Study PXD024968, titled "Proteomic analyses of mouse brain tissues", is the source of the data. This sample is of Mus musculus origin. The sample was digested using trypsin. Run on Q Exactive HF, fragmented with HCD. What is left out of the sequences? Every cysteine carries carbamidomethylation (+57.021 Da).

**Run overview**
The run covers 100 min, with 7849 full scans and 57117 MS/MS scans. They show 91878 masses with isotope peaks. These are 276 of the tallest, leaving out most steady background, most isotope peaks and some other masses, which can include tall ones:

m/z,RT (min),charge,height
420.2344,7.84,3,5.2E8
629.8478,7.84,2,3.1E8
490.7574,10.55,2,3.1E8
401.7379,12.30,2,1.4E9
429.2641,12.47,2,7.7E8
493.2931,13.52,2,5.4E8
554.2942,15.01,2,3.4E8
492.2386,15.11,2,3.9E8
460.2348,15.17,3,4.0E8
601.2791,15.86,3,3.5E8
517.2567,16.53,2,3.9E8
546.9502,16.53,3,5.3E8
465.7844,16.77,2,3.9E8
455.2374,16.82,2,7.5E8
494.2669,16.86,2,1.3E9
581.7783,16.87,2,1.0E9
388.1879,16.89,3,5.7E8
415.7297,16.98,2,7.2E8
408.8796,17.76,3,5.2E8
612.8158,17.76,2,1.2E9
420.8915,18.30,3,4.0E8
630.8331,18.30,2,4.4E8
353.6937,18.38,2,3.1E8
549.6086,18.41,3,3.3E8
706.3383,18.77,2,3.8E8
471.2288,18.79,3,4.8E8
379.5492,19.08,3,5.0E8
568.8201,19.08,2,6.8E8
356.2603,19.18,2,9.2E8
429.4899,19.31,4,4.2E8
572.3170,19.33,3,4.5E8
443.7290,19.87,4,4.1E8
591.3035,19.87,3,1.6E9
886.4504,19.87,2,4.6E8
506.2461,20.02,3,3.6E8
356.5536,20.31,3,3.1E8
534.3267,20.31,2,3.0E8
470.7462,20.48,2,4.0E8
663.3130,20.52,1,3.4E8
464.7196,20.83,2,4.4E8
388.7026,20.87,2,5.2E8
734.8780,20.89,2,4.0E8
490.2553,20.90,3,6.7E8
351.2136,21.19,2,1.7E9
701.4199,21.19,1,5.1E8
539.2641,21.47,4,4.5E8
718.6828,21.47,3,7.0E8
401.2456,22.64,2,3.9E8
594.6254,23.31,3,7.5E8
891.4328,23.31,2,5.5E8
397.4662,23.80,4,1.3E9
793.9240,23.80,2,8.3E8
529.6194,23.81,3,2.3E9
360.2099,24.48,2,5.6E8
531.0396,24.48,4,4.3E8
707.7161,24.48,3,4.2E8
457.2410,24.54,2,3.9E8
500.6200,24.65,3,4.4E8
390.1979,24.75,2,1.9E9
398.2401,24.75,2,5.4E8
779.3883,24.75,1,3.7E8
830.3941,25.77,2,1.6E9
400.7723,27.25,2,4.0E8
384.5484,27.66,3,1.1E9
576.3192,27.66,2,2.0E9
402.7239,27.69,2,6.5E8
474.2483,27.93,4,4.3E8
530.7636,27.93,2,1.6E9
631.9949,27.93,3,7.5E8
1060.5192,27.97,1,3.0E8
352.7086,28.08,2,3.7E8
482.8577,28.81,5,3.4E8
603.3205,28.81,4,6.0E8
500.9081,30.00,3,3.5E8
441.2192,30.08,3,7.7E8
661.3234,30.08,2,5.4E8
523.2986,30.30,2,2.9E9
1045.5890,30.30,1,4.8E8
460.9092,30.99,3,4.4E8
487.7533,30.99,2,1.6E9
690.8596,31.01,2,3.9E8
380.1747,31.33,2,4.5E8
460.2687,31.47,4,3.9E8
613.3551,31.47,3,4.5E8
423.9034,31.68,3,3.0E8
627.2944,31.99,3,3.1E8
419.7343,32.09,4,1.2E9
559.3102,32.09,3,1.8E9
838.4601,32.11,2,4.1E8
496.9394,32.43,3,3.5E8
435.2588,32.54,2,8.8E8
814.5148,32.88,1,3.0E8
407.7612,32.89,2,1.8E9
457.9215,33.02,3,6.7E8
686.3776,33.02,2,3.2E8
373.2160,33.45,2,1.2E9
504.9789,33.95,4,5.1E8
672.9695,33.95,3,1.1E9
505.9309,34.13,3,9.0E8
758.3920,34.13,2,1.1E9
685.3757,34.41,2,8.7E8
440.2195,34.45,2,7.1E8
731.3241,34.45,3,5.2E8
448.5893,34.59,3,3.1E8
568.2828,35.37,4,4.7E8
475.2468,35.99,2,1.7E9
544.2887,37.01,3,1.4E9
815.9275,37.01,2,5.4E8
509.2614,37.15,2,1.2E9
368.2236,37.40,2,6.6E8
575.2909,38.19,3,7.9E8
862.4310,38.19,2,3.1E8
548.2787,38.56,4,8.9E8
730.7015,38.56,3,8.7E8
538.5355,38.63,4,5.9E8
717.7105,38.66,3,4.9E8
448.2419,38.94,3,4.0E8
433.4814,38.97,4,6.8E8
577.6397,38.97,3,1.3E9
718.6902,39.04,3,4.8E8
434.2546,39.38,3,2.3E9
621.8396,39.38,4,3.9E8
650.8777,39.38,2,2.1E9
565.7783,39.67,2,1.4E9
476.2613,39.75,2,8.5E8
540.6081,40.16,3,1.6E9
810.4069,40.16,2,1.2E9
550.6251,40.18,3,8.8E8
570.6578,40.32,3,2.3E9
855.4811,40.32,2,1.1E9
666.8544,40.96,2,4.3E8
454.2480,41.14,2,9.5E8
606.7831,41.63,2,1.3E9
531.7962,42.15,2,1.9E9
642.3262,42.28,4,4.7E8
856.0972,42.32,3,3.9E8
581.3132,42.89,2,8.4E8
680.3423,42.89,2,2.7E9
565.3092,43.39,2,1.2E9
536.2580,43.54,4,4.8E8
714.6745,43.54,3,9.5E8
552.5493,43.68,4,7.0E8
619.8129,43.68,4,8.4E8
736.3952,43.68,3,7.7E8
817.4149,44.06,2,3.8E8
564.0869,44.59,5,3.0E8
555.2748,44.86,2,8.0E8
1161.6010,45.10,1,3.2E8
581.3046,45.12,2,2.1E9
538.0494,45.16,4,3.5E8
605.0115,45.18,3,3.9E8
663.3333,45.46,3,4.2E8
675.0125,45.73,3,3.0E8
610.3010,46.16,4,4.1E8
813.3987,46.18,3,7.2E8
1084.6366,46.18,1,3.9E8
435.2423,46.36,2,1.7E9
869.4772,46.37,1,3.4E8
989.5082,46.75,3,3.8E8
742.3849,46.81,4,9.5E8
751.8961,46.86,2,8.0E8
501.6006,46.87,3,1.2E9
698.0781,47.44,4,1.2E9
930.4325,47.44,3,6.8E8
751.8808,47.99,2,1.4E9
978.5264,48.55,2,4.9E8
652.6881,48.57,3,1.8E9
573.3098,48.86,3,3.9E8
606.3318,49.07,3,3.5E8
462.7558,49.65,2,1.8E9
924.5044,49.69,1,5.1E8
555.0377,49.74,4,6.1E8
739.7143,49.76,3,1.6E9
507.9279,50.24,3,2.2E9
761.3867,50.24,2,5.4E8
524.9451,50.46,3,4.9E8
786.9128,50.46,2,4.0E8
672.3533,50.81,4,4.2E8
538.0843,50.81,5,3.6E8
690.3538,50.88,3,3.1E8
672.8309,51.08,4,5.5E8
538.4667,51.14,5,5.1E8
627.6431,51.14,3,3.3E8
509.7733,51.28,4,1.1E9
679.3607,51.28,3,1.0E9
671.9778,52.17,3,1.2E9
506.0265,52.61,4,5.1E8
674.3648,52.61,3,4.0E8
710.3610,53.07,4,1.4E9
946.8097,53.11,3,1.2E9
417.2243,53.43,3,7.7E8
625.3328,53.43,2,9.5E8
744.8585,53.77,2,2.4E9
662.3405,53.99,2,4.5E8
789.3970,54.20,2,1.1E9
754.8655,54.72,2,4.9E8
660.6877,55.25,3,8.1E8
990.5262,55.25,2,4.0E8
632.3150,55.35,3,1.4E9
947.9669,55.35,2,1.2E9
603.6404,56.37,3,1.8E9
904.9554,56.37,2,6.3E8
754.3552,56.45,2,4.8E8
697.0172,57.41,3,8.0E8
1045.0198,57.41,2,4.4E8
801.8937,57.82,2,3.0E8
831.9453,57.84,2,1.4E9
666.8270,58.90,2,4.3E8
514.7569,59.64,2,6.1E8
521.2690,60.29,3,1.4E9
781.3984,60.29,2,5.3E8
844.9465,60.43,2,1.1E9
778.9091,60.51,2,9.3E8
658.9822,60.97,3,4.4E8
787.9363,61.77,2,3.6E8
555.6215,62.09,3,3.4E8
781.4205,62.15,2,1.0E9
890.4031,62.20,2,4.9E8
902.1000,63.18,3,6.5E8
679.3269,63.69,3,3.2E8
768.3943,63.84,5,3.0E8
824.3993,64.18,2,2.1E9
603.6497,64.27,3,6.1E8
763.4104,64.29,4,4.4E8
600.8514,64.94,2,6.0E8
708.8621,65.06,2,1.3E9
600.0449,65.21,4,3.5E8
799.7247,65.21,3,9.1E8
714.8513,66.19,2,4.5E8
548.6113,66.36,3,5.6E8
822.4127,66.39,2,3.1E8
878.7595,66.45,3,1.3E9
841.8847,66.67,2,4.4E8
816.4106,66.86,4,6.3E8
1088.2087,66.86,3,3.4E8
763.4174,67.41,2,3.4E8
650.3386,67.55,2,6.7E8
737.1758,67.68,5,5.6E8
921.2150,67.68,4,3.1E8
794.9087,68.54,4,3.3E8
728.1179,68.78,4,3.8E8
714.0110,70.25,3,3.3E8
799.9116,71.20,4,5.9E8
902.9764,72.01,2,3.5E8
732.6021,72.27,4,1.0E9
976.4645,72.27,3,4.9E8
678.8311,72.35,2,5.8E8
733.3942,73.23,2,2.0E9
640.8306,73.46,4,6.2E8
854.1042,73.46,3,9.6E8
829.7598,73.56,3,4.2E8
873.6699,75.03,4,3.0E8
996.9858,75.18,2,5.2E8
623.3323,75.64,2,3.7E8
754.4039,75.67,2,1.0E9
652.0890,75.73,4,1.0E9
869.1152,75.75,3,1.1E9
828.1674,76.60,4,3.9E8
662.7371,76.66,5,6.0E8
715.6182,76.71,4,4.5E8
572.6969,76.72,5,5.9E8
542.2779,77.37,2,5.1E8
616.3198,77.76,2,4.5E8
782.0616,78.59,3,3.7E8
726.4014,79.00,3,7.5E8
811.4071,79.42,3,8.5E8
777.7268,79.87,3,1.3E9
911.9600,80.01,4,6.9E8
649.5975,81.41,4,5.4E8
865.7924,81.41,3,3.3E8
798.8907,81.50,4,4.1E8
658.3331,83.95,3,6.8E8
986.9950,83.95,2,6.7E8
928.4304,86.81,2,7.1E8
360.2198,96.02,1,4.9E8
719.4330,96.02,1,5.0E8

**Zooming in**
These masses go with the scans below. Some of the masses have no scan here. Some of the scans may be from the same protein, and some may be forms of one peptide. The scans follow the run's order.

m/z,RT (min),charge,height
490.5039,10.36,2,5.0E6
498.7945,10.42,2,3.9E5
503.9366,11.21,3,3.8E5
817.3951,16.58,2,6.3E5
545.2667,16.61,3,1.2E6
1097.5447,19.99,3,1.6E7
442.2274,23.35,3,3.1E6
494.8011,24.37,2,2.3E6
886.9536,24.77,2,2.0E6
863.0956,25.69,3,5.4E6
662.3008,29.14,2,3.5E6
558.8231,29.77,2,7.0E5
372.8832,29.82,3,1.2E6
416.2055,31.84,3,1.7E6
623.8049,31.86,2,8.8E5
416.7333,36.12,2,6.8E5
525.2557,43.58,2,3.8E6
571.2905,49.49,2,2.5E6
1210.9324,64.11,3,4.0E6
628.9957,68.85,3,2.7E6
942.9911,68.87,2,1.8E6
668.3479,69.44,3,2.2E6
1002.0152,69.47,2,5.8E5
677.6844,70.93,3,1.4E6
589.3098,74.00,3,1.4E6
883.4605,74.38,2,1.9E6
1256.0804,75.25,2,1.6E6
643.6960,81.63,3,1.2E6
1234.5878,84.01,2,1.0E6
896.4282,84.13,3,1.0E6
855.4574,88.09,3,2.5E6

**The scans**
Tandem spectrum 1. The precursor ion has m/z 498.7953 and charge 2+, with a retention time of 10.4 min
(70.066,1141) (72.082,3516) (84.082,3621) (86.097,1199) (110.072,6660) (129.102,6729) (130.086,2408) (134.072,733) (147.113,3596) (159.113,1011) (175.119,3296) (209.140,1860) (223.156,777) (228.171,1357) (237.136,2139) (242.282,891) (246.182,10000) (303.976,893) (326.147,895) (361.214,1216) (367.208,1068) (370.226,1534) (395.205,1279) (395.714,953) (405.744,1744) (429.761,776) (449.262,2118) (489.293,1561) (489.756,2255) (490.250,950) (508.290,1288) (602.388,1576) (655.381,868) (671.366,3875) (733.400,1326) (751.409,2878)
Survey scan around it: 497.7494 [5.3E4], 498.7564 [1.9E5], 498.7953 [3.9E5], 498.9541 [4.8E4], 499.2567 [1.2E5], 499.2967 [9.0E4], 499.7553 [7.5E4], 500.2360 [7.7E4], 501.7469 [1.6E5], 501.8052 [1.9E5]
Explained peaks:
147.113	y1
246.182	y2
361.214	y3
602.388	y5
370.226	y6^2
405.744	y7^2
449.262	y8^2
395.205	b4
508.290	b5
751.409	b7
129.102	y1-H2O
130.086	y1-NH3
228.171	y2-H2O
733.400	b7-H2O
367.208	b7-H2O^2
159.113	a2
72.082	V immonium
84.082	K-NH3 immonium
86.097	L/I immonium
110.072	H immonium
Candidate sequences:
1. VSAHIKDVK, probability 99%
Source protein: Caveolae-associated protein 4 (Cavin4, A2AMM0)

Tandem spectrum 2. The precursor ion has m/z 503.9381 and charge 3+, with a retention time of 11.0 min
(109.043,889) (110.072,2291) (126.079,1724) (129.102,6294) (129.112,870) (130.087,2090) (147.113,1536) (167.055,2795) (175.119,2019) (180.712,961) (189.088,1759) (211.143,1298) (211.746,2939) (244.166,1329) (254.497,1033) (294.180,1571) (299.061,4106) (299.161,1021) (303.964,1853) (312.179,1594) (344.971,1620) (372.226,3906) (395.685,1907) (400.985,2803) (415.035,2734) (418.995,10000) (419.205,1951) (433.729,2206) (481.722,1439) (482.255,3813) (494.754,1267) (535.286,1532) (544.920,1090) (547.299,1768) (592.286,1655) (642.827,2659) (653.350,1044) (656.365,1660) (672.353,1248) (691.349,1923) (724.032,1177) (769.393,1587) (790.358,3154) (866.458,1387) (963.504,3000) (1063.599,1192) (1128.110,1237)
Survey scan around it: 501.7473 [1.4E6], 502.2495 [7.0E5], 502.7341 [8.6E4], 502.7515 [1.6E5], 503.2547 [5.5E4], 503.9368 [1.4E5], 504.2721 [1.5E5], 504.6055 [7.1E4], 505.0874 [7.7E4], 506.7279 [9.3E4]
Explained peaks:
147.113	y1
372.226	y4
535.286	y5
672.353	y6
769.393	y7
866.458	y8
433.729	y8^2
963.504	y9
482.255	y9^2
642.827	y12^2
691.349	y13^2
547.299	b5
129.102	y1-H2O
130.087	y1-NH3
419.205	internal PPSH
592.286	internal PPPHY
110.072	H immonium
Candidate sequences:
1. KPPSHPPPHYPGAK, probability 99%
Source protein: Dysferlin (Dysf, Q9ESD7)

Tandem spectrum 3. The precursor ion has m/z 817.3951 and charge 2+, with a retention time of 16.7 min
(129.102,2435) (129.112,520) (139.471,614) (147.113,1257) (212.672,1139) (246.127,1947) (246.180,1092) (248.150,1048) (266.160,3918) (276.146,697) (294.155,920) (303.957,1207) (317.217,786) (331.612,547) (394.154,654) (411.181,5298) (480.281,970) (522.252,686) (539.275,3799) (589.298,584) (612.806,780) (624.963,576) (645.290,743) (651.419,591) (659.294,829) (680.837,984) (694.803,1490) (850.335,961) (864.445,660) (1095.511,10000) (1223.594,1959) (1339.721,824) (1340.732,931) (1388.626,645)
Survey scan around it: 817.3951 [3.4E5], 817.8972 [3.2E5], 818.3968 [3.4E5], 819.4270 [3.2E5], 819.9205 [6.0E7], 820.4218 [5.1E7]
Explained peaks:
147.113	y1
246.180	y2
317.217	y3
480.281	y4
1095.511	y9
1223.594	y10
680.837	y11^2
411.181	b3
539.275	b4
659.294	b10^2
694.803	b11^2
129.102	y1-H2O
522.252	b4-NH3
246.127	a2
266.160	internal HK
Candidate sequences:
1. CIHKPTCQEYAVK, probability 99%
Source protein: Phosphorylase b kinase gamma catalytic chain, skeletal muscle/heart isoform (Phkg1, P07934)

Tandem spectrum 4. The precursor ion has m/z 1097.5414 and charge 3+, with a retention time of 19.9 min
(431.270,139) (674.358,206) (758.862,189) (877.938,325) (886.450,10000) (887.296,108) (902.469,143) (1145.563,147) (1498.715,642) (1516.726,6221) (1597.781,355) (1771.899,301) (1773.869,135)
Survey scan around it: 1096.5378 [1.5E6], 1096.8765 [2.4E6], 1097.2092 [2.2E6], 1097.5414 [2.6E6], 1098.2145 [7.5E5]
Explained peaks: nothing assigned
Candidate sequences: no reliable match

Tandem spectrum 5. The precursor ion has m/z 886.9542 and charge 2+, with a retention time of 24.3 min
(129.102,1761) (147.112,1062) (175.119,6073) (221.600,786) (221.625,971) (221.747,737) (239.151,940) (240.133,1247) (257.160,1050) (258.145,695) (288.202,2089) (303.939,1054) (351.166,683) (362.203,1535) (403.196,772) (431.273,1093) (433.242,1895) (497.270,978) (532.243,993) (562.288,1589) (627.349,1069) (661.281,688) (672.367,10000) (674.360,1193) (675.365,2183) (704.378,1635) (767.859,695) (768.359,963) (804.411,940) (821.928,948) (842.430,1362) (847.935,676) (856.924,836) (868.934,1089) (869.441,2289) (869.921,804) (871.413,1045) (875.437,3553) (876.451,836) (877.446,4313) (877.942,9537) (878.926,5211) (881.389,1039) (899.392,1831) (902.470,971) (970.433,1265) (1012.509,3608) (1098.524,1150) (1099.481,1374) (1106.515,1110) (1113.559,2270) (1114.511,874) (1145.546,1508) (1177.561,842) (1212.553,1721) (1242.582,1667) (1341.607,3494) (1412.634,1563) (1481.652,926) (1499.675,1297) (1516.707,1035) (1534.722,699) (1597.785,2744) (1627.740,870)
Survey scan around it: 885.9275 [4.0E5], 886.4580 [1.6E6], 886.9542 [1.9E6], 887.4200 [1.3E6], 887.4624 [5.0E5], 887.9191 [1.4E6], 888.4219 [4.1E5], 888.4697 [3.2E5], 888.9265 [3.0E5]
Explained peaks: nothing assigned
Candidate sequences: unidentified
A peptide near this m/z would explain some peaks: VRELENEVENEQKR [z=2] - y1 175.119, y3 431.273, b5 627.349, y5 674.360, y7 902.470, b13 1597.785

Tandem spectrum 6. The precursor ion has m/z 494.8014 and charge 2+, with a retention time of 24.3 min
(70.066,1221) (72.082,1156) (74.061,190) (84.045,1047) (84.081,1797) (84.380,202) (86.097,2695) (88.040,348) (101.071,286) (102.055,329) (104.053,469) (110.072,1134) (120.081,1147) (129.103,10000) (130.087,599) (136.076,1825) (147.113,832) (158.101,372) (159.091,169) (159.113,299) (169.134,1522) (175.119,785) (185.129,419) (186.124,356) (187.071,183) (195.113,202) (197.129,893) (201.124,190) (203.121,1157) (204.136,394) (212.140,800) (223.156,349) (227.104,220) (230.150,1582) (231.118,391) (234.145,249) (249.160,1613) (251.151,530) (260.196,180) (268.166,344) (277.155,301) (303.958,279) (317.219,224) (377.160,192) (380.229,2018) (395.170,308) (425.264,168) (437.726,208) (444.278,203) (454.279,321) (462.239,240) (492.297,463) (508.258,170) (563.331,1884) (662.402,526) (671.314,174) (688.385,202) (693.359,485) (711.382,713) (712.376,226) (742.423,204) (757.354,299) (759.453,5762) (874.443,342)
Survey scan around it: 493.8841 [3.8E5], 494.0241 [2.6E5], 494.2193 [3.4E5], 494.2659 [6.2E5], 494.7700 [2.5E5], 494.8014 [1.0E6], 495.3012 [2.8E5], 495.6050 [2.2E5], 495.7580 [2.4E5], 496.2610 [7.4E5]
Explained peaks:
175.119	y1
492.297	y4
563.331	y5
662.402	y6
759.453	y7
380.229	y7^2
444.278	y8^2
230.150	b2
249.160	b5^2
742.423	y7-NH3
212.140	b2-H2O
74.061	a1
268.166	internal PVA
70.066	P immonium
72.082	V immonium
84.081	K-NH3 immonium
120.081	F immonium
Candidate sequences:
1. TKPVAFAVR, probability 99%
Source protein: Voltage-dependent L-type calcium channel subunit beta-1 (Cacnb1, Q8R3Z5) (or a close relative)
Probable second peptide in the scan: LYEQHLGK [z=2] - y1 147.113, y2 204.136, b2 277.155, y3 317.219, y4 454.279, b5 671.314, y6 711.382, y7 874.443

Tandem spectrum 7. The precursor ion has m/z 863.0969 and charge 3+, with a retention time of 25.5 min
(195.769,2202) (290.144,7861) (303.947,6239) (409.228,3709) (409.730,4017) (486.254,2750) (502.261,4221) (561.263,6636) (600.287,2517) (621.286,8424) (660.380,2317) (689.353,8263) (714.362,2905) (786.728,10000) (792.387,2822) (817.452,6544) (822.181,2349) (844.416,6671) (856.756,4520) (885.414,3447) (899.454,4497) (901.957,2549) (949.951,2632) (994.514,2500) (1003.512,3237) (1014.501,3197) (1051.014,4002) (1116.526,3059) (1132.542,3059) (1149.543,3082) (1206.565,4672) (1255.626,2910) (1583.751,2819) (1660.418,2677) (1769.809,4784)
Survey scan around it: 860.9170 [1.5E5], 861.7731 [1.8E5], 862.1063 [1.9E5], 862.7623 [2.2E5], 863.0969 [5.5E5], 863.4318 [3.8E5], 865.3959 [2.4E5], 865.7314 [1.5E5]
Explained peaks: nothing assigned
Candidate sequences: no reliable match

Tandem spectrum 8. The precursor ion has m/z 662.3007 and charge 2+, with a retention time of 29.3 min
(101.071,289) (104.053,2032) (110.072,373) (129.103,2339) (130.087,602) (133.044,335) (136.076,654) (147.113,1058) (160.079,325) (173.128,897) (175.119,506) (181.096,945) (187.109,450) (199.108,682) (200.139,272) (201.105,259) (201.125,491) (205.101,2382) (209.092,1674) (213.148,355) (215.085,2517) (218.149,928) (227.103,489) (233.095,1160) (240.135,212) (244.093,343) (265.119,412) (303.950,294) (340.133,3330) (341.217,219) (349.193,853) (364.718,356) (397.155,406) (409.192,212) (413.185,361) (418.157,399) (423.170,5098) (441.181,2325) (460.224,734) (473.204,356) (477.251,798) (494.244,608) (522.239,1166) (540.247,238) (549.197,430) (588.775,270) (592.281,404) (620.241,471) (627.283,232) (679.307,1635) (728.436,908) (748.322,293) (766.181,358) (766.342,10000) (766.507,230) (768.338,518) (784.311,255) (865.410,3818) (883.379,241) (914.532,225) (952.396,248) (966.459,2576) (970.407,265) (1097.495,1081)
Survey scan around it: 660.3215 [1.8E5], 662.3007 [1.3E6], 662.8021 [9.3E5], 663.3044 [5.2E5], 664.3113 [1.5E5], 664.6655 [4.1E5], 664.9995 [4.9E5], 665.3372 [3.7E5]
Explained peaks:
147.113	y1
218.149	y2
349.193	y3
477.251	y4
592.281	y5
679.307	y6
766.342	y7
865.410	y8
966.459	y9
1097.495	y10
227.103	b2
129.103	y1-H2O
130.087	y1-NH3
200.139	y2-H2O
201.125	y2-NH3
460.224	y4-NH3
748.322	y7-H2O
588.775	y11-H2O^2
209.092	b2-H2O
340.133	b3-H2O
441.181	b4-H2O
540.247	b5-H2O
627.283	b6-H2O
199.108	a2
187.109	internal VS
205.101	internal MT-CO
215.085	internal MT-H2O
233.095	internal MT
244.093	internal DQ
418.157	internal SSDQ
101.071	Q immonium
104.053	M immonium
Candidate sequences:
1. EPMTVSSDQMAK, probability 99%
Source protein: Carbonic anhydrase 3 (Ca3, P16015)

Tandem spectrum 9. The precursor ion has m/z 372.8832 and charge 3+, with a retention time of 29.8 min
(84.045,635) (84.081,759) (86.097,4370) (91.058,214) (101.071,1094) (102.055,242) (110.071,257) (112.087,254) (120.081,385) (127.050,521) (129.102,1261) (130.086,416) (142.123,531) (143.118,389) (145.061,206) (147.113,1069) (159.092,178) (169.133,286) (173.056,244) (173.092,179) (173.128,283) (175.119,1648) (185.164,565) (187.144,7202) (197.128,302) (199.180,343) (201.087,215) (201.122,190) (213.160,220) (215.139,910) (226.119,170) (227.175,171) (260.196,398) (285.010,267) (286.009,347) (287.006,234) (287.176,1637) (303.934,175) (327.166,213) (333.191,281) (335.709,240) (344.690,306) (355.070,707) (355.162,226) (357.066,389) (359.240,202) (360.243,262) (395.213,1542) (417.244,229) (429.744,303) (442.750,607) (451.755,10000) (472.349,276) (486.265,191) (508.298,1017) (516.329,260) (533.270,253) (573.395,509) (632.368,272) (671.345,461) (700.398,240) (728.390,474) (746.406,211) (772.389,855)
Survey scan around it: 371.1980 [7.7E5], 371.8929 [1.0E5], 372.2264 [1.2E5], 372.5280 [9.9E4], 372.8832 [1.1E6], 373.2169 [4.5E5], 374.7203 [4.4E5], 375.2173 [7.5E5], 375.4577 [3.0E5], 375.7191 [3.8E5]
Explained peaks:
175.119	y1
417.244	y3
287.176	y4^2
344.690	y5^2
395.213	y6^2
451.755	y7^2
508.298	y8^2
215.139	b2
700.398	b6
671.345	y5-NH3
772.389	y6-NH3
442.750	y7-H2O^2
197.128	b2-H2O
187.144	a2
199.180	internal II-CO
227.175	internal II
486.265	internal ITDR
84.045	E-H2O immonium
86.097	L/I immonium
102.055	E immonium
112.087	R-NH3 immonium
Candidate sequences:
1. TIITDRIER, probability 99%
Source protein: Dystrophin (Dmd, P11531)

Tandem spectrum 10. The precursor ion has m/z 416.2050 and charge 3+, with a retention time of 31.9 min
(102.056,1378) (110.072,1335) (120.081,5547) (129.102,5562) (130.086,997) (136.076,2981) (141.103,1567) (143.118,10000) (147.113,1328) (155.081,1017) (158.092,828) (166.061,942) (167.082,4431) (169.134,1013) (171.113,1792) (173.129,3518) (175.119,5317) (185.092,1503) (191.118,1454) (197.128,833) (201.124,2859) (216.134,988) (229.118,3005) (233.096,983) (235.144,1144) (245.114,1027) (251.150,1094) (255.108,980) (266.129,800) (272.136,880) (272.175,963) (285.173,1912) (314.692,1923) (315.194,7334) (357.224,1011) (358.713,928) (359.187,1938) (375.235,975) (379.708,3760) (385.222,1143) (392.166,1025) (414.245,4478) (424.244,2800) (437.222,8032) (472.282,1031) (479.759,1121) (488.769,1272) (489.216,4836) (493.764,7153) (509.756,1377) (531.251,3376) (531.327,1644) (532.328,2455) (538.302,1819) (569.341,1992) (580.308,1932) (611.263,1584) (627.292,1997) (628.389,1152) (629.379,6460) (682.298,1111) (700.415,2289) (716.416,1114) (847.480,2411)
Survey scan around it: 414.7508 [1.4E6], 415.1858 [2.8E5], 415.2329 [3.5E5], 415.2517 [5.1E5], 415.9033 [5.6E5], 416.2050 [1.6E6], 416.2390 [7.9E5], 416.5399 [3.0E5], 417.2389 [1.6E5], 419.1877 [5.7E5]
Explained peaks:
175.119	y1
392.166	y3
245.114	y4^2
379.708	y6^2
437.222	y7^2
493.764	y8^2
158.092	y1-NH3
627.292	b5-H2O
102.056	a1
233.096	a2
385.222	internal IDR
Candidate sequences:
1. EMIDRIPCGR, probability 99%
Source protein: 2,4-dienoyl-CoA reductase [(3E)-enoyl-CoA-producing], mitochondrial (Decr1, Q9CQ62)

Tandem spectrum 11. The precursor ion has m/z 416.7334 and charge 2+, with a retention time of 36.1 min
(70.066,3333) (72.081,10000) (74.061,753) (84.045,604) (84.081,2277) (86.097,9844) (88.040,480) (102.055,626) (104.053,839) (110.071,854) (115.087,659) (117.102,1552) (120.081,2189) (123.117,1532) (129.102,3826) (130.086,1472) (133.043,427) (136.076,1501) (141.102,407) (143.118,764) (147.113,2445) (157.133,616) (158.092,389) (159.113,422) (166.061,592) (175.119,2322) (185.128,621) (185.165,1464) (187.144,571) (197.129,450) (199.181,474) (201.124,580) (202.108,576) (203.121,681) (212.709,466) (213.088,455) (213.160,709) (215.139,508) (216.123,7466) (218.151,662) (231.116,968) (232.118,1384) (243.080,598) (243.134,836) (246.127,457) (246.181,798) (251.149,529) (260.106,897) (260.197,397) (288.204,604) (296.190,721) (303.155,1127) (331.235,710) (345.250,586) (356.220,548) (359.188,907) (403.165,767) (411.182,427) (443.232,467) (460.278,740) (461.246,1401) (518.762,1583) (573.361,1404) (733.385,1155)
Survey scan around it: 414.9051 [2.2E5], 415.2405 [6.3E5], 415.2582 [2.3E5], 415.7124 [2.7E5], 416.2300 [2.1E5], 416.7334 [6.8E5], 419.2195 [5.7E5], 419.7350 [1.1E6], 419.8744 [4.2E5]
Explained peaks:
147.113	y1
218.151	y2
331.235	y3
460.278	y4
573.361	y5
733.385	y6
260.106	b2
129.102	y1-H2O
130.086	y1-NH3
201.124	y2-NH3
356.220	internal LEL
403.165	internal CLE
72.081	V immonium
84.045	E-H2O immonium
84.081	K-NH3 immonium
86.097	L/I immonium
102.055	E immonium
133.043	C(cam) immonium
Candidate sequences:
1. VCLELAK, probability 99%
Source protein: Cdc42-interacting protein 4 (Trip10, Q8CJ53)

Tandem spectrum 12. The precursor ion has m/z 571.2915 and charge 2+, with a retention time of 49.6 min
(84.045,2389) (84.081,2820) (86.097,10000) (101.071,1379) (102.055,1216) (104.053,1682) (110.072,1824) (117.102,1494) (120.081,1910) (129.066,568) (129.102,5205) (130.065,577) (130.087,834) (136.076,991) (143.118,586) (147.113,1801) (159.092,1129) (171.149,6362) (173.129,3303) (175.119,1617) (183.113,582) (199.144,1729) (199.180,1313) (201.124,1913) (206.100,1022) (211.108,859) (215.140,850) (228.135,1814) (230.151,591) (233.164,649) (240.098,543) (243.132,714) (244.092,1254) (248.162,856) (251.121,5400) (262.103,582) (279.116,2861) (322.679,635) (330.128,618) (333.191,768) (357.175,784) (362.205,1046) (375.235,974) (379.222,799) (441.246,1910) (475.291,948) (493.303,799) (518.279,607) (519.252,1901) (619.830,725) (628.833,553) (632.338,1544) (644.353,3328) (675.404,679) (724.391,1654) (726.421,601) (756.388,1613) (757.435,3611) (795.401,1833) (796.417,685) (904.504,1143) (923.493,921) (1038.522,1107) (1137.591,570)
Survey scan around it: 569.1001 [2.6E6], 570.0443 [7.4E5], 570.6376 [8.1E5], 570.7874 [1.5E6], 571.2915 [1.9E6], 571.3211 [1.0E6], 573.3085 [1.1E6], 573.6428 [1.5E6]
Explained peaks:
147.113	y1
248.162	y2
475.291	y4
243.132	b2
519.252	b4
129.102	y1-H2O
130.087	y1-NH3
230.151	y2-H2O
102.055	a1
215.140	a2
362.205	a3
84.045	E-H2O immonium
84.081	K-NH3 immonium
86.097	L/I immonium
104.053	M immonium
120.081	F immonium
Candidate sequences:
1. ELFEM(+15.99)ARTK via the M+1 peak, probability 65%
Source protein: 26S proteasome regulatory subunit 7 (Psmc2, P46471), if the peptide is right

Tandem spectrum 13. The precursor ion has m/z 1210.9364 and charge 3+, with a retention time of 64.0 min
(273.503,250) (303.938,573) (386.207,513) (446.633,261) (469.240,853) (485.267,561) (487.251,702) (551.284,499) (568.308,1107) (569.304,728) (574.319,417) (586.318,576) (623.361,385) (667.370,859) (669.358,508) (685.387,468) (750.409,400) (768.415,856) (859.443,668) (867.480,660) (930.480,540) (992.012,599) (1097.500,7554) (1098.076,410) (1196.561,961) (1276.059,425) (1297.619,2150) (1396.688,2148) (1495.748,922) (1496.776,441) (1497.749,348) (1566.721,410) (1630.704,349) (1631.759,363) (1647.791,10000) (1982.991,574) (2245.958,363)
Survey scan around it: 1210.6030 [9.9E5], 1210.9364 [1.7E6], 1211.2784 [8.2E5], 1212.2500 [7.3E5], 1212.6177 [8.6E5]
Explained peaks: nothing assigned
Candidate sequences: none found

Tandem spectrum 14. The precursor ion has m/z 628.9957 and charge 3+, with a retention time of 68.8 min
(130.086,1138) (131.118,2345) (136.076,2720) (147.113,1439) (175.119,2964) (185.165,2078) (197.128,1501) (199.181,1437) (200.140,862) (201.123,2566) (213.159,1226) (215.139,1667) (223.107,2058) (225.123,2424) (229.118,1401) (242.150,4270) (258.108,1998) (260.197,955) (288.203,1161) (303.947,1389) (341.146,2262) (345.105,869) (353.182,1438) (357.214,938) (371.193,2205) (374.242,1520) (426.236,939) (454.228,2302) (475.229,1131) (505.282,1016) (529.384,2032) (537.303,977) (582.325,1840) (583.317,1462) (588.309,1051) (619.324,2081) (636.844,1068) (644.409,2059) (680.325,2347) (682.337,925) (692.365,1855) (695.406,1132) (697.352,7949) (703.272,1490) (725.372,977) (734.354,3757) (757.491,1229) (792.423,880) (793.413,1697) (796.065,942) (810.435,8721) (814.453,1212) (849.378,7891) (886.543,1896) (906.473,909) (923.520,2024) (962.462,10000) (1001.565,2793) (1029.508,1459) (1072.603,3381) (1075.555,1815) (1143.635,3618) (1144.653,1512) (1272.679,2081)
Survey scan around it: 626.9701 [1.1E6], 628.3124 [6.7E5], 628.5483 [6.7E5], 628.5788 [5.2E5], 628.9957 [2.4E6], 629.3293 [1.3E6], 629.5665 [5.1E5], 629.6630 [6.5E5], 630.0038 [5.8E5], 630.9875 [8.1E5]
Explained peaks:
147.113	y1
260.197	y2
374.242	y3
505.282	y4
619.324	y5
734.354	y6
849.378	y7
962.462	y8
1075.555	y9
229.118	b2
357.214	b3
697.352	b6
810.435	b7
923.520	b8
130.086	y1-NH3
680.325	b6-NH3
792.423	b7-H2O
793.413	b7-NH3
682.337	b12-NH3^2
201.123	a2
341.146	internal PEN
345.105	internal DDN
454.228	internal PENI
Candidate sequences:
1. DLKPENILLDDNMNIK, probability 99%
Source protein: Phosphorylase b kinase gamma catalytic chain, skeletal muscle/heart isoform (Phkg1, P07934)

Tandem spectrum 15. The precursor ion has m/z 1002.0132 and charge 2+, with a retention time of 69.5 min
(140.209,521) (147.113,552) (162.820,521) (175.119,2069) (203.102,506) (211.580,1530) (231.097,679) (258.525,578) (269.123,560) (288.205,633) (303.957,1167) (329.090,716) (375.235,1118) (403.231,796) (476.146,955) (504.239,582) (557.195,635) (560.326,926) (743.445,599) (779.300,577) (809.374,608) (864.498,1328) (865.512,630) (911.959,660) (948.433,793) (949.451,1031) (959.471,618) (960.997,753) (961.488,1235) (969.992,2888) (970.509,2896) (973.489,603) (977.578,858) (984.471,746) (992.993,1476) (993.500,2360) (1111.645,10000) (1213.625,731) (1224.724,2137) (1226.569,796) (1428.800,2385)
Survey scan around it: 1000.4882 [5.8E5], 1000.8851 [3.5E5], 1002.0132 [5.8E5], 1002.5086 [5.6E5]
Explained peaks:
175.119	y1
288.205	y2
375.235	y3
1111.645	y10
1224.724	y11
1428.800	y13
476.146	b4
779.300	b7
329.090	b3-H2O
557.195	b5-H2O
992.993	prec-H2O^2
993.500	prec-NH3^2
Candidate sequences:
1. EGCEVGFIPSPVKLDSLR, probability 90%
Source protein: Voltage-dependent L-type calcium channel subunit beta-1 (Cacnb1, Q8R3Z5)

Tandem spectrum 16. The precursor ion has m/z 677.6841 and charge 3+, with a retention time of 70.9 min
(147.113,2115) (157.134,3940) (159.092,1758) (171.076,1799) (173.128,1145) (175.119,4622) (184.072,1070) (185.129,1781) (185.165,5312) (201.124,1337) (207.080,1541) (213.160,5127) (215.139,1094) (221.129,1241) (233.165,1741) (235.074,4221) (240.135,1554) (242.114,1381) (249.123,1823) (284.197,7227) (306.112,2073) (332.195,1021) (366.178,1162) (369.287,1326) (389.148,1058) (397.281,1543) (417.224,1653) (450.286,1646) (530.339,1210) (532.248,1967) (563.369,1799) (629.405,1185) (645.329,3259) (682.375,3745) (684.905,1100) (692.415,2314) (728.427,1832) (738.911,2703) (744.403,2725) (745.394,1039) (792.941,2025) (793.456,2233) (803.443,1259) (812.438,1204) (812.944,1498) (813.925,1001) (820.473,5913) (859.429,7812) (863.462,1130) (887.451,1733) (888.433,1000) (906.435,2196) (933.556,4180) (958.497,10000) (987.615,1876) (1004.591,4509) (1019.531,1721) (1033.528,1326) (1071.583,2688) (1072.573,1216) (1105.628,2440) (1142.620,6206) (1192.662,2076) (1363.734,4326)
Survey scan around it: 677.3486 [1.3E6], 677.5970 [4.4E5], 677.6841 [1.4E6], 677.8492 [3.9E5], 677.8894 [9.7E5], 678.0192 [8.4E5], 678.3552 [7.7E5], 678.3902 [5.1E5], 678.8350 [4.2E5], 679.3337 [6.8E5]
Explained peaks:
147.113	y1
906.435	y8
887.451	y16^2
240.135	b3-H2O
Candidate sequences:
1. GSIFNLGSHVLSLEQGNMK, probability 90%
2. M(+15.99)SATFIGNSTAIQELFKR via the M+1 peak, probability 5%
Source protein: Pregnancy zone protein (Pzp, Q61838)
Probable second peptide in the scan: LVAIVDVIDQNR [z=2] - y1 175.119, b2 213.160, b3 284.197, b4 397.281, y4 532.248, y5 645.329, y6 744.403, y7 859.429, y8 958.497, y9 1071.583, y10 1142.620

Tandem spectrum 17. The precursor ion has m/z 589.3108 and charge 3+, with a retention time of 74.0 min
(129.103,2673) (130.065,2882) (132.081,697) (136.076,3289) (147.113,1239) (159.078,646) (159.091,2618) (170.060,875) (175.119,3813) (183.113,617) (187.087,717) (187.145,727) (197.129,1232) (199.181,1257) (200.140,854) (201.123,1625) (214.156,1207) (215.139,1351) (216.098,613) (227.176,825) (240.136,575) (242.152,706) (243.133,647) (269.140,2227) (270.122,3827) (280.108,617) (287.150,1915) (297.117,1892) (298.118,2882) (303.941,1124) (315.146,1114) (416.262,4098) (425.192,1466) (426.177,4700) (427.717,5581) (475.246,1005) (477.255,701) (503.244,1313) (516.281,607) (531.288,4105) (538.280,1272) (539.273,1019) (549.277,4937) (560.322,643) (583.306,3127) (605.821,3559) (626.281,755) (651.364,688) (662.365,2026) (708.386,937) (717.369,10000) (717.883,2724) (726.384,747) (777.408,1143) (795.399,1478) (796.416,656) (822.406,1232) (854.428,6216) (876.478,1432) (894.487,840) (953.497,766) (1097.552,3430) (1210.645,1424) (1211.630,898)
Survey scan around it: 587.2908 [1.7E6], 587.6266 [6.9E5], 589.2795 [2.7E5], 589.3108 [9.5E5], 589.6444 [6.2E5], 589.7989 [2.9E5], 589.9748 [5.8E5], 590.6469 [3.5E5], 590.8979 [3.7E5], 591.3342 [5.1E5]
Explained peaks:
175.119	y1
416.262	y3
531.288	y4
717.369	y5
854.428	y6
427.717	y6^2
953.497	y7
477.255	y7^2
1097.552	y9
549.277	y9^2
1210.645	y10
605.821	y10^2
662.365	y11^2
315.146	b2
796.416	b13^2
717.883	y12-NH3^2
298.118	b2-NH3
425.192	b3-H2O
426.177	b3-NH3
538.280	b4-H2O
651.364	b5-H2O
708.386	b6-H2O
894.487	b8-H2O
516.281	b9-H2O^2
287.150	a2
583.306	prec-H2O^3
199.181	internal LL-CO
214.156	internal QL-CO
227.176	internal LL
242.152	internal QL
159.091	W immonium
Candidate sequences:
1. QWQLLGSVHWDLQR, probability 99%
Source protein: Pre-B-cell leukemia transcription factor-interacting protein 1 (Pbxip1, Q3TVI8)

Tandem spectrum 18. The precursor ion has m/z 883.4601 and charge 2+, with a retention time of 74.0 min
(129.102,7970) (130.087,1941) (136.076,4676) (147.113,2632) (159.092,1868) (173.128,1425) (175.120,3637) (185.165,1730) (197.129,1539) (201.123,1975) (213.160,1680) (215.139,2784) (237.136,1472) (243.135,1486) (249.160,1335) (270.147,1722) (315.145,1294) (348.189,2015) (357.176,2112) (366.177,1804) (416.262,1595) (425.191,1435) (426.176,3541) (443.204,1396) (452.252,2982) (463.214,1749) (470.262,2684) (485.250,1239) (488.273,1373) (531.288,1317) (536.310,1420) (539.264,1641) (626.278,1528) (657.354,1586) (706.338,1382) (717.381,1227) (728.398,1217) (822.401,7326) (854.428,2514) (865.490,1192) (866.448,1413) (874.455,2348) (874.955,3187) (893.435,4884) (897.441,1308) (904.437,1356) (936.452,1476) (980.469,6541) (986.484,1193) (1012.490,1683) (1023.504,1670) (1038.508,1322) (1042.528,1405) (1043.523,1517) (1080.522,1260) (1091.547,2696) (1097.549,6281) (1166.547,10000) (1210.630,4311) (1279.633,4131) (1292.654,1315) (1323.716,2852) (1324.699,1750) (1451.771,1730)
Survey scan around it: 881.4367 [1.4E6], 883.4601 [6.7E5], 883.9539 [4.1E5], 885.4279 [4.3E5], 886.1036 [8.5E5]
The same neutral mass as scan 17, in a different charge state and at about the same time. Recurring here: that scan's b2, y1, y3, y4, y6, y9 and y10.
Explained peaks:
175.120	y1
416.262	y3
531.288	y4
854.428	y6
1097.549	y9
1210.630	y10
1323.716	y11
1451.771	y12
315.145	b2
443.204	b3
1023.504	y8-NH3
1080.522	y9-NH3
425.191	b3-H2O
426.176	b3-NH3
539.264	b4-NH3
874.455	prec-H2O^2
874.955	prec-NH3^2
357.176	internal DLQ
159.092	W immonium
Candidate sequences:
1. QWQLLGSVHWDLQR, probability 99%
Source protein: Pre-B-cell leukemia transcription factor-interacting protein 1 (Pbxip1, Q3TVI8)
Probable second peptide in the scan: STVSLIWSAPVYDGGSK [z=2] - y1 147.113, y4 348.189, y5 463.214, b5 488.273, y6 626.278, y8 822.401, y9 893.435, y10 980.469, y11 1166.547, y12 1279.633

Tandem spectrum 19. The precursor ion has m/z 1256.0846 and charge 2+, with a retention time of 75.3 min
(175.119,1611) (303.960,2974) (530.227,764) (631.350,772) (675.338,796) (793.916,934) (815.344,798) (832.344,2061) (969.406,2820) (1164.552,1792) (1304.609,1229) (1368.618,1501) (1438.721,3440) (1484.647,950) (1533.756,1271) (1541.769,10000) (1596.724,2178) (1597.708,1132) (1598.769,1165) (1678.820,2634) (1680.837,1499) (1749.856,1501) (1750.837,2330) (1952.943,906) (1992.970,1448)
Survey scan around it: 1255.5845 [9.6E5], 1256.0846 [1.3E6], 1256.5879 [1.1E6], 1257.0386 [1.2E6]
Explained peaks:
175.119	y1
631.350	y5
1541.769	y12
1678.820	y13
1749.856	y14
832.344	b8
969.406	b9
Candidate sequences:
1. CSAEEALAHPFFQEYVVEEVR via the M+1 peak, probability 90%
Source protein: Phosphorylase b kinase gamma catalytic chain, skeletal muscle/heart isoform (Phkg1, P07934)

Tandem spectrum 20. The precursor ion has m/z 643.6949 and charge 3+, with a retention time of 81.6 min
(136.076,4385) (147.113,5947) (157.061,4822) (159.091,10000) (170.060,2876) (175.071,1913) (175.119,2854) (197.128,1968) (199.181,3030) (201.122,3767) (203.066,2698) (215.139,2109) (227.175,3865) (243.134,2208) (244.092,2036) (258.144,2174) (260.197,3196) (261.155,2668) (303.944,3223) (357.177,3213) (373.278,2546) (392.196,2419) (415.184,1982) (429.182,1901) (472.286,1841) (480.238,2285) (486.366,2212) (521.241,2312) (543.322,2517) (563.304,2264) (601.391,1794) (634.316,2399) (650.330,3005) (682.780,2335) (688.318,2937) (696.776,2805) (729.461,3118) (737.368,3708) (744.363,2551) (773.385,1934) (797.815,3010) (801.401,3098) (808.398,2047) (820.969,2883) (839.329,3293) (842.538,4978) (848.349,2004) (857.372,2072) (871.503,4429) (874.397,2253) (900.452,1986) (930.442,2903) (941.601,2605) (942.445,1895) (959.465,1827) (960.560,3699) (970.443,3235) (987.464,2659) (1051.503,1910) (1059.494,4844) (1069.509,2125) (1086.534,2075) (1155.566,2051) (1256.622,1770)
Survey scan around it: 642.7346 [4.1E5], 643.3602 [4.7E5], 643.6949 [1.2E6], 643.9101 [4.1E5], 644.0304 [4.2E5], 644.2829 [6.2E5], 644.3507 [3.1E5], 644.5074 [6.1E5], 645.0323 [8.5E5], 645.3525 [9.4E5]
Explained peaks:
147.113	y1
260.197	y2
373.278	y3
486.366	y4
601.391	y5
729.461	y6
842.538	y7
941.601	y8
820.969	y13^2
871.503	y14^2
688.318	b5
874.397	b6
987.464	b7
1086.534	b8
857.372	b6-NH3
429.182	b6-NH3^2
970.443	b7-NH3
1069.509	b8-NH3
357.177	internal LQD
159.091	W immonium
Candidate sequences:
1. WTEDRWIVLQDILLK via the M+1 peak, probability 99%
Source protein: Dystrophin (Dmd, P11531)

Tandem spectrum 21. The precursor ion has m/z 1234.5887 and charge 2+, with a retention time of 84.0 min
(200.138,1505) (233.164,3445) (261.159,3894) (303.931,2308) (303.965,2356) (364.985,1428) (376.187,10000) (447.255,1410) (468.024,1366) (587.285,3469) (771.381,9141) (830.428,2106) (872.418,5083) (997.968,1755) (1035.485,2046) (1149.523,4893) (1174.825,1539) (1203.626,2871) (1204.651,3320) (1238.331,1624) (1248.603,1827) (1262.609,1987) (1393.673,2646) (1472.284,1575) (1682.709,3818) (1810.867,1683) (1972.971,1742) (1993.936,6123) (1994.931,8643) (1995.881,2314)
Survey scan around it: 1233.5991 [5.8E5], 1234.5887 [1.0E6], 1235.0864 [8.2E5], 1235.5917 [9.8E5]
Explained peaks:
587.285	y5
771.381	y7
872.418	y8
1035.485	y9
1149.523	y10
1262.609	y11
1682.709	y14
1993.936	y17
261.159	b2
376.187	b3
233.164	a2
1994.931	y17 isotope
Candidate sequences:
1. FIDVPTLCEMLNYTPSPSNNR, probability 99%
Source protein: Mannose-6-phosphate isomerase (Mpi, Q924M7)

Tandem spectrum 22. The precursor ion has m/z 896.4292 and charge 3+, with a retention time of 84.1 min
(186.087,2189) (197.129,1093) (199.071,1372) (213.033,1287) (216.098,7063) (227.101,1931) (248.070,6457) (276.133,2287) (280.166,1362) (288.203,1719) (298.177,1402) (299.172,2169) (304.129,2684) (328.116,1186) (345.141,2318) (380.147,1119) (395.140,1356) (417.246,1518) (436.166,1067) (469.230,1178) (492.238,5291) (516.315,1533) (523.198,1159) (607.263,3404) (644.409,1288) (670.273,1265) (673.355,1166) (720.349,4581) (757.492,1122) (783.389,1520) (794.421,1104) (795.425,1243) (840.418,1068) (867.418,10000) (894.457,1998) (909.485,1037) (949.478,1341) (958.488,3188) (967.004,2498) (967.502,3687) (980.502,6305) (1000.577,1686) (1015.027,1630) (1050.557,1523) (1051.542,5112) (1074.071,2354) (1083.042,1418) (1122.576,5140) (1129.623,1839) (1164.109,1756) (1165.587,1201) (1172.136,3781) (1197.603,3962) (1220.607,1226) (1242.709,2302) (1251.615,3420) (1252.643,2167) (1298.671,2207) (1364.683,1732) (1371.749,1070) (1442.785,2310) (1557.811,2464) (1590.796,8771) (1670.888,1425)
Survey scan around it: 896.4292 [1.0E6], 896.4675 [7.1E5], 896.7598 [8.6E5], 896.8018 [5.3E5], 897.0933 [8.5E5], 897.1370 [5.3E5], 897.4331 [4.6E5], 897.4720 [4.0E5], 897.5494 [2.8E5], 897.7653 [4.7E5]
Explained peaks:
492.238	y3
607.263	y4
720.349	y5
867.418	y6
980.502	y7
1051.542	y8
1122.576	y9
1251.615	y10
1590.796	y13
1083.042	y18^2
1220.607	y20^2
248.070	b2
395.140	b3
523.198	b4
186.087	internal AN
227.101	internal PE
276.133	internal FQ
436.166	internal CFQ
469.230	internal PEIE
Candidate sequences:
1. SCFQFANNKPEIEAALFLDWMR, probability 99%
Source protein: Dystrophin (Dmd, P11531)
Probable second peptide in the scan: SQEPVTLDFLDAELENEIKVEIR [z=3] - b2 216.098, y2 288.203, b3 345.141, y3 417.246, y4 516.315, y5 644.409, y6 757.492, y8 1000.577, y9 1129.623, y10 1242.709, y11 1371.749, y12 1442.785, y13 1557.811, y14 1670.888

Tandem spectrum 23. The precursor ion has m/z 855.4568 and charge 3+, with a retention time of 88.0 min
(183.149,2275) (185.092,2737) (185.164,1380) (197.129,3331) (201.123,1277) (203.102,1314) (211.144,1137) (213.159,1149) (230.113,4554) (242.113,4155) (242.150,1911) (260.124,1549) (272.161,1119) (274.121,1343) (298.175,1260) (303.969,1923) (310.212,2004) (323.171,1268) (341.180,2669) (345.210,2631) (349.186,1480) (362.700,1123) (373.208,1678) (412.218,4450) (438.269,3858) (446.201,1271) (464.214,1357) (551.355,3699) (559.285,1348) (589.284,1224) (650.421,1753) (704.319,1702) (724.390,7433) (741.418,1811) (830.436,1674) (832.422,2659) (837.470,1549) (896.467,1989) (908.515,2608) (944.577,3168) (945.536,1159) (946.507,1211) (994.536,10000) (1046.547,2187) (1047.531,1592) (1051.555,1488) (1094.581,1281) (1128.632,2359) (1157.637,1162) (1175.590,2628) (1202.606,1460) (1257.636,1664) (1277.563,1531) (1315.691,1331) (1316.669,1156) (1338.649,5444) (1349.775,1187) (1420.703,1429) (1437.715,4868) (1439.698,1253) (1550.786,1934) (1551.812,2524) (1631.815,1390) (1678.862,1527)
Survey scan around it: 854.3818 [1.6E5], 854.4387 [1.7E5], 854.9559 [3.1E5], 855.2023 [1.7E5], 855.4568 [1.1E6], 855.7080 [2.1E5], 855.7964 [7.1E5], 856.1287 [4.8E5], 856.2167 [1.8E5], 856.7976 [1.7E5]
Explained peaks:
589.284	y5
704.319	y6
832.422	y7
1046.547	y9
1175.590	y10
1338.649	y11
1437.715	y12
1550.786	y13
1678.862	y14
896.467	y15^2
994.536	y17^2
1094.581	y19^2
230.113	b3
464.214	b5
1420.703	y12-NH3
446.201	b5-H2O
559.285	b6-H2O
298.175	internal SIP
310.212	internal IPV
438.269	internal PVIQ
551.355	internal PVIQI
650.421	internal PVIQIV
Candidate sequences:
1. TGAFSIPVIQIVYETLKDQQEGK, probability 99%
Source protein: ATP-dependent RNA helicase DDX1 (Ddx1, Q91VR5)

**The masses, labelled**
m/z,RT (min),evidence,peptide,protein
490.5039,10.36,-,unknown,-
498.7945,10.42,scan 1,VSAHIKDVK,Cavin4
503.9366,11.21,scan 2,KPPSHPPPHYPGAK,Dysf
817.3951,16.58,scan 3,CIHKPTCQEYAVK,Phkg1
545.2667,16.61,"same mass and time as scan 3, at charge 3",CIHKPTCQEYAVK,Phkg1
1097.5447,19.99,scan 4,unknown,-
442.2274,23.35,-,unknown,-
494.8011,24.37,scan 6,TKPVAFAVR,Cacnb1 (or a close relative)
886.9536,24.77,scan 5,unknown,-
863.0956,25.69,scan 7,unknown,-
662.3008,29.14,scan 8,EPMTVSSDQMAK,Ca3
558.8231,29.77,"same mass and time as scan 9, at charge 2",TIITDRIER,Dmd
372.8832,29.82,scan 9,TIITDRIER,Dmd
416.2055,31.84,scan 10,EMIDRIPCGR,Decr1
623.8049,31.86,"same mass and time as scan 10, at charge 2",EMIDRIPCGR,Decr1
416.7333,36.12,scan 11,VCLELAK,Trip10
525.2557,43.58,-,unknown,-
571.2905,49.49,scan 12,ELFEM(+15.99)ARTK via the M+1 peak (uncertain),"Psmc2, if the peptide is right"
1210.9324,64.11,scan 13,unknown,-
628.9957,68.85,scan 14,DLKPENILLDDNMNIK,Phkg1
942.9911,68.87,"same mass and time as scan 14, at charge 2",DLKPENILLDDNMNIK,Phkg1
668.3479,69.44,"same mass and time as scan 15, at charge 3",EGCEVGFIPSPVKLDSLR,Cacnb1
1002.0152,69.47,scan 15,EGCEVGFIPSPVKLDSLR,Cacnb1
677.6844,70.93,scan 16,GSIFNLGSHVLSLEQGNMK,Pzp
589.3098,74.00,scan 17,QWQLLGSVHWDLQR,Pbxip1
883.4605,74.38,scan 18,QWQLLGSVHWDLQR,Pbxip1
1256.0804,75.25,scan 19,CSAEEALAHPFFQEYVVEEVR via the M+1 peak,Phkg1
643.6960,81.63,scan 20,WTEDRWIVLQDILLK via the M+1 peak,Dmd
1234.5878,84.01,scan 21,FIDVPTLCEMLNYTPSPSNNR,Mpi
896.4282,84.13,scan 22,SCFQFANNKPEIEAALFLDWMR,Dmd
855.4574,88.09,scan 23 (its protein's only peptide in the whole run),TGAFSIPVIQIVYETLKDQQEGK,Ddx1 (rests on one peptide)

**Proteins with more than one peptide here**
- Scans 3, 14 and 19: 3 peptides of Phosphorylase b kinase gamma catalytic chain, skeletal muscle/heart isoform (Phkg1, P07934). These scans cover residues 37-49, 150-165 and 277-297 of its 388 residues.
- Scans 6 and 15: 2 peptides of Voltage-dependent L-type calcium channel subunit beta-1 (Cacnb1, Q8R3Z5). These scans cover residues 98-106 and 152-169 of its 597 residues. 1 of the peptides could also come from a close relative.
- Scans 9, 20 and 22: 3 peptides of Dystrophin (Dmd, P11531). These scans cover residues 548-562, 2541-2549 and 3258-3279 of its 3678 residues.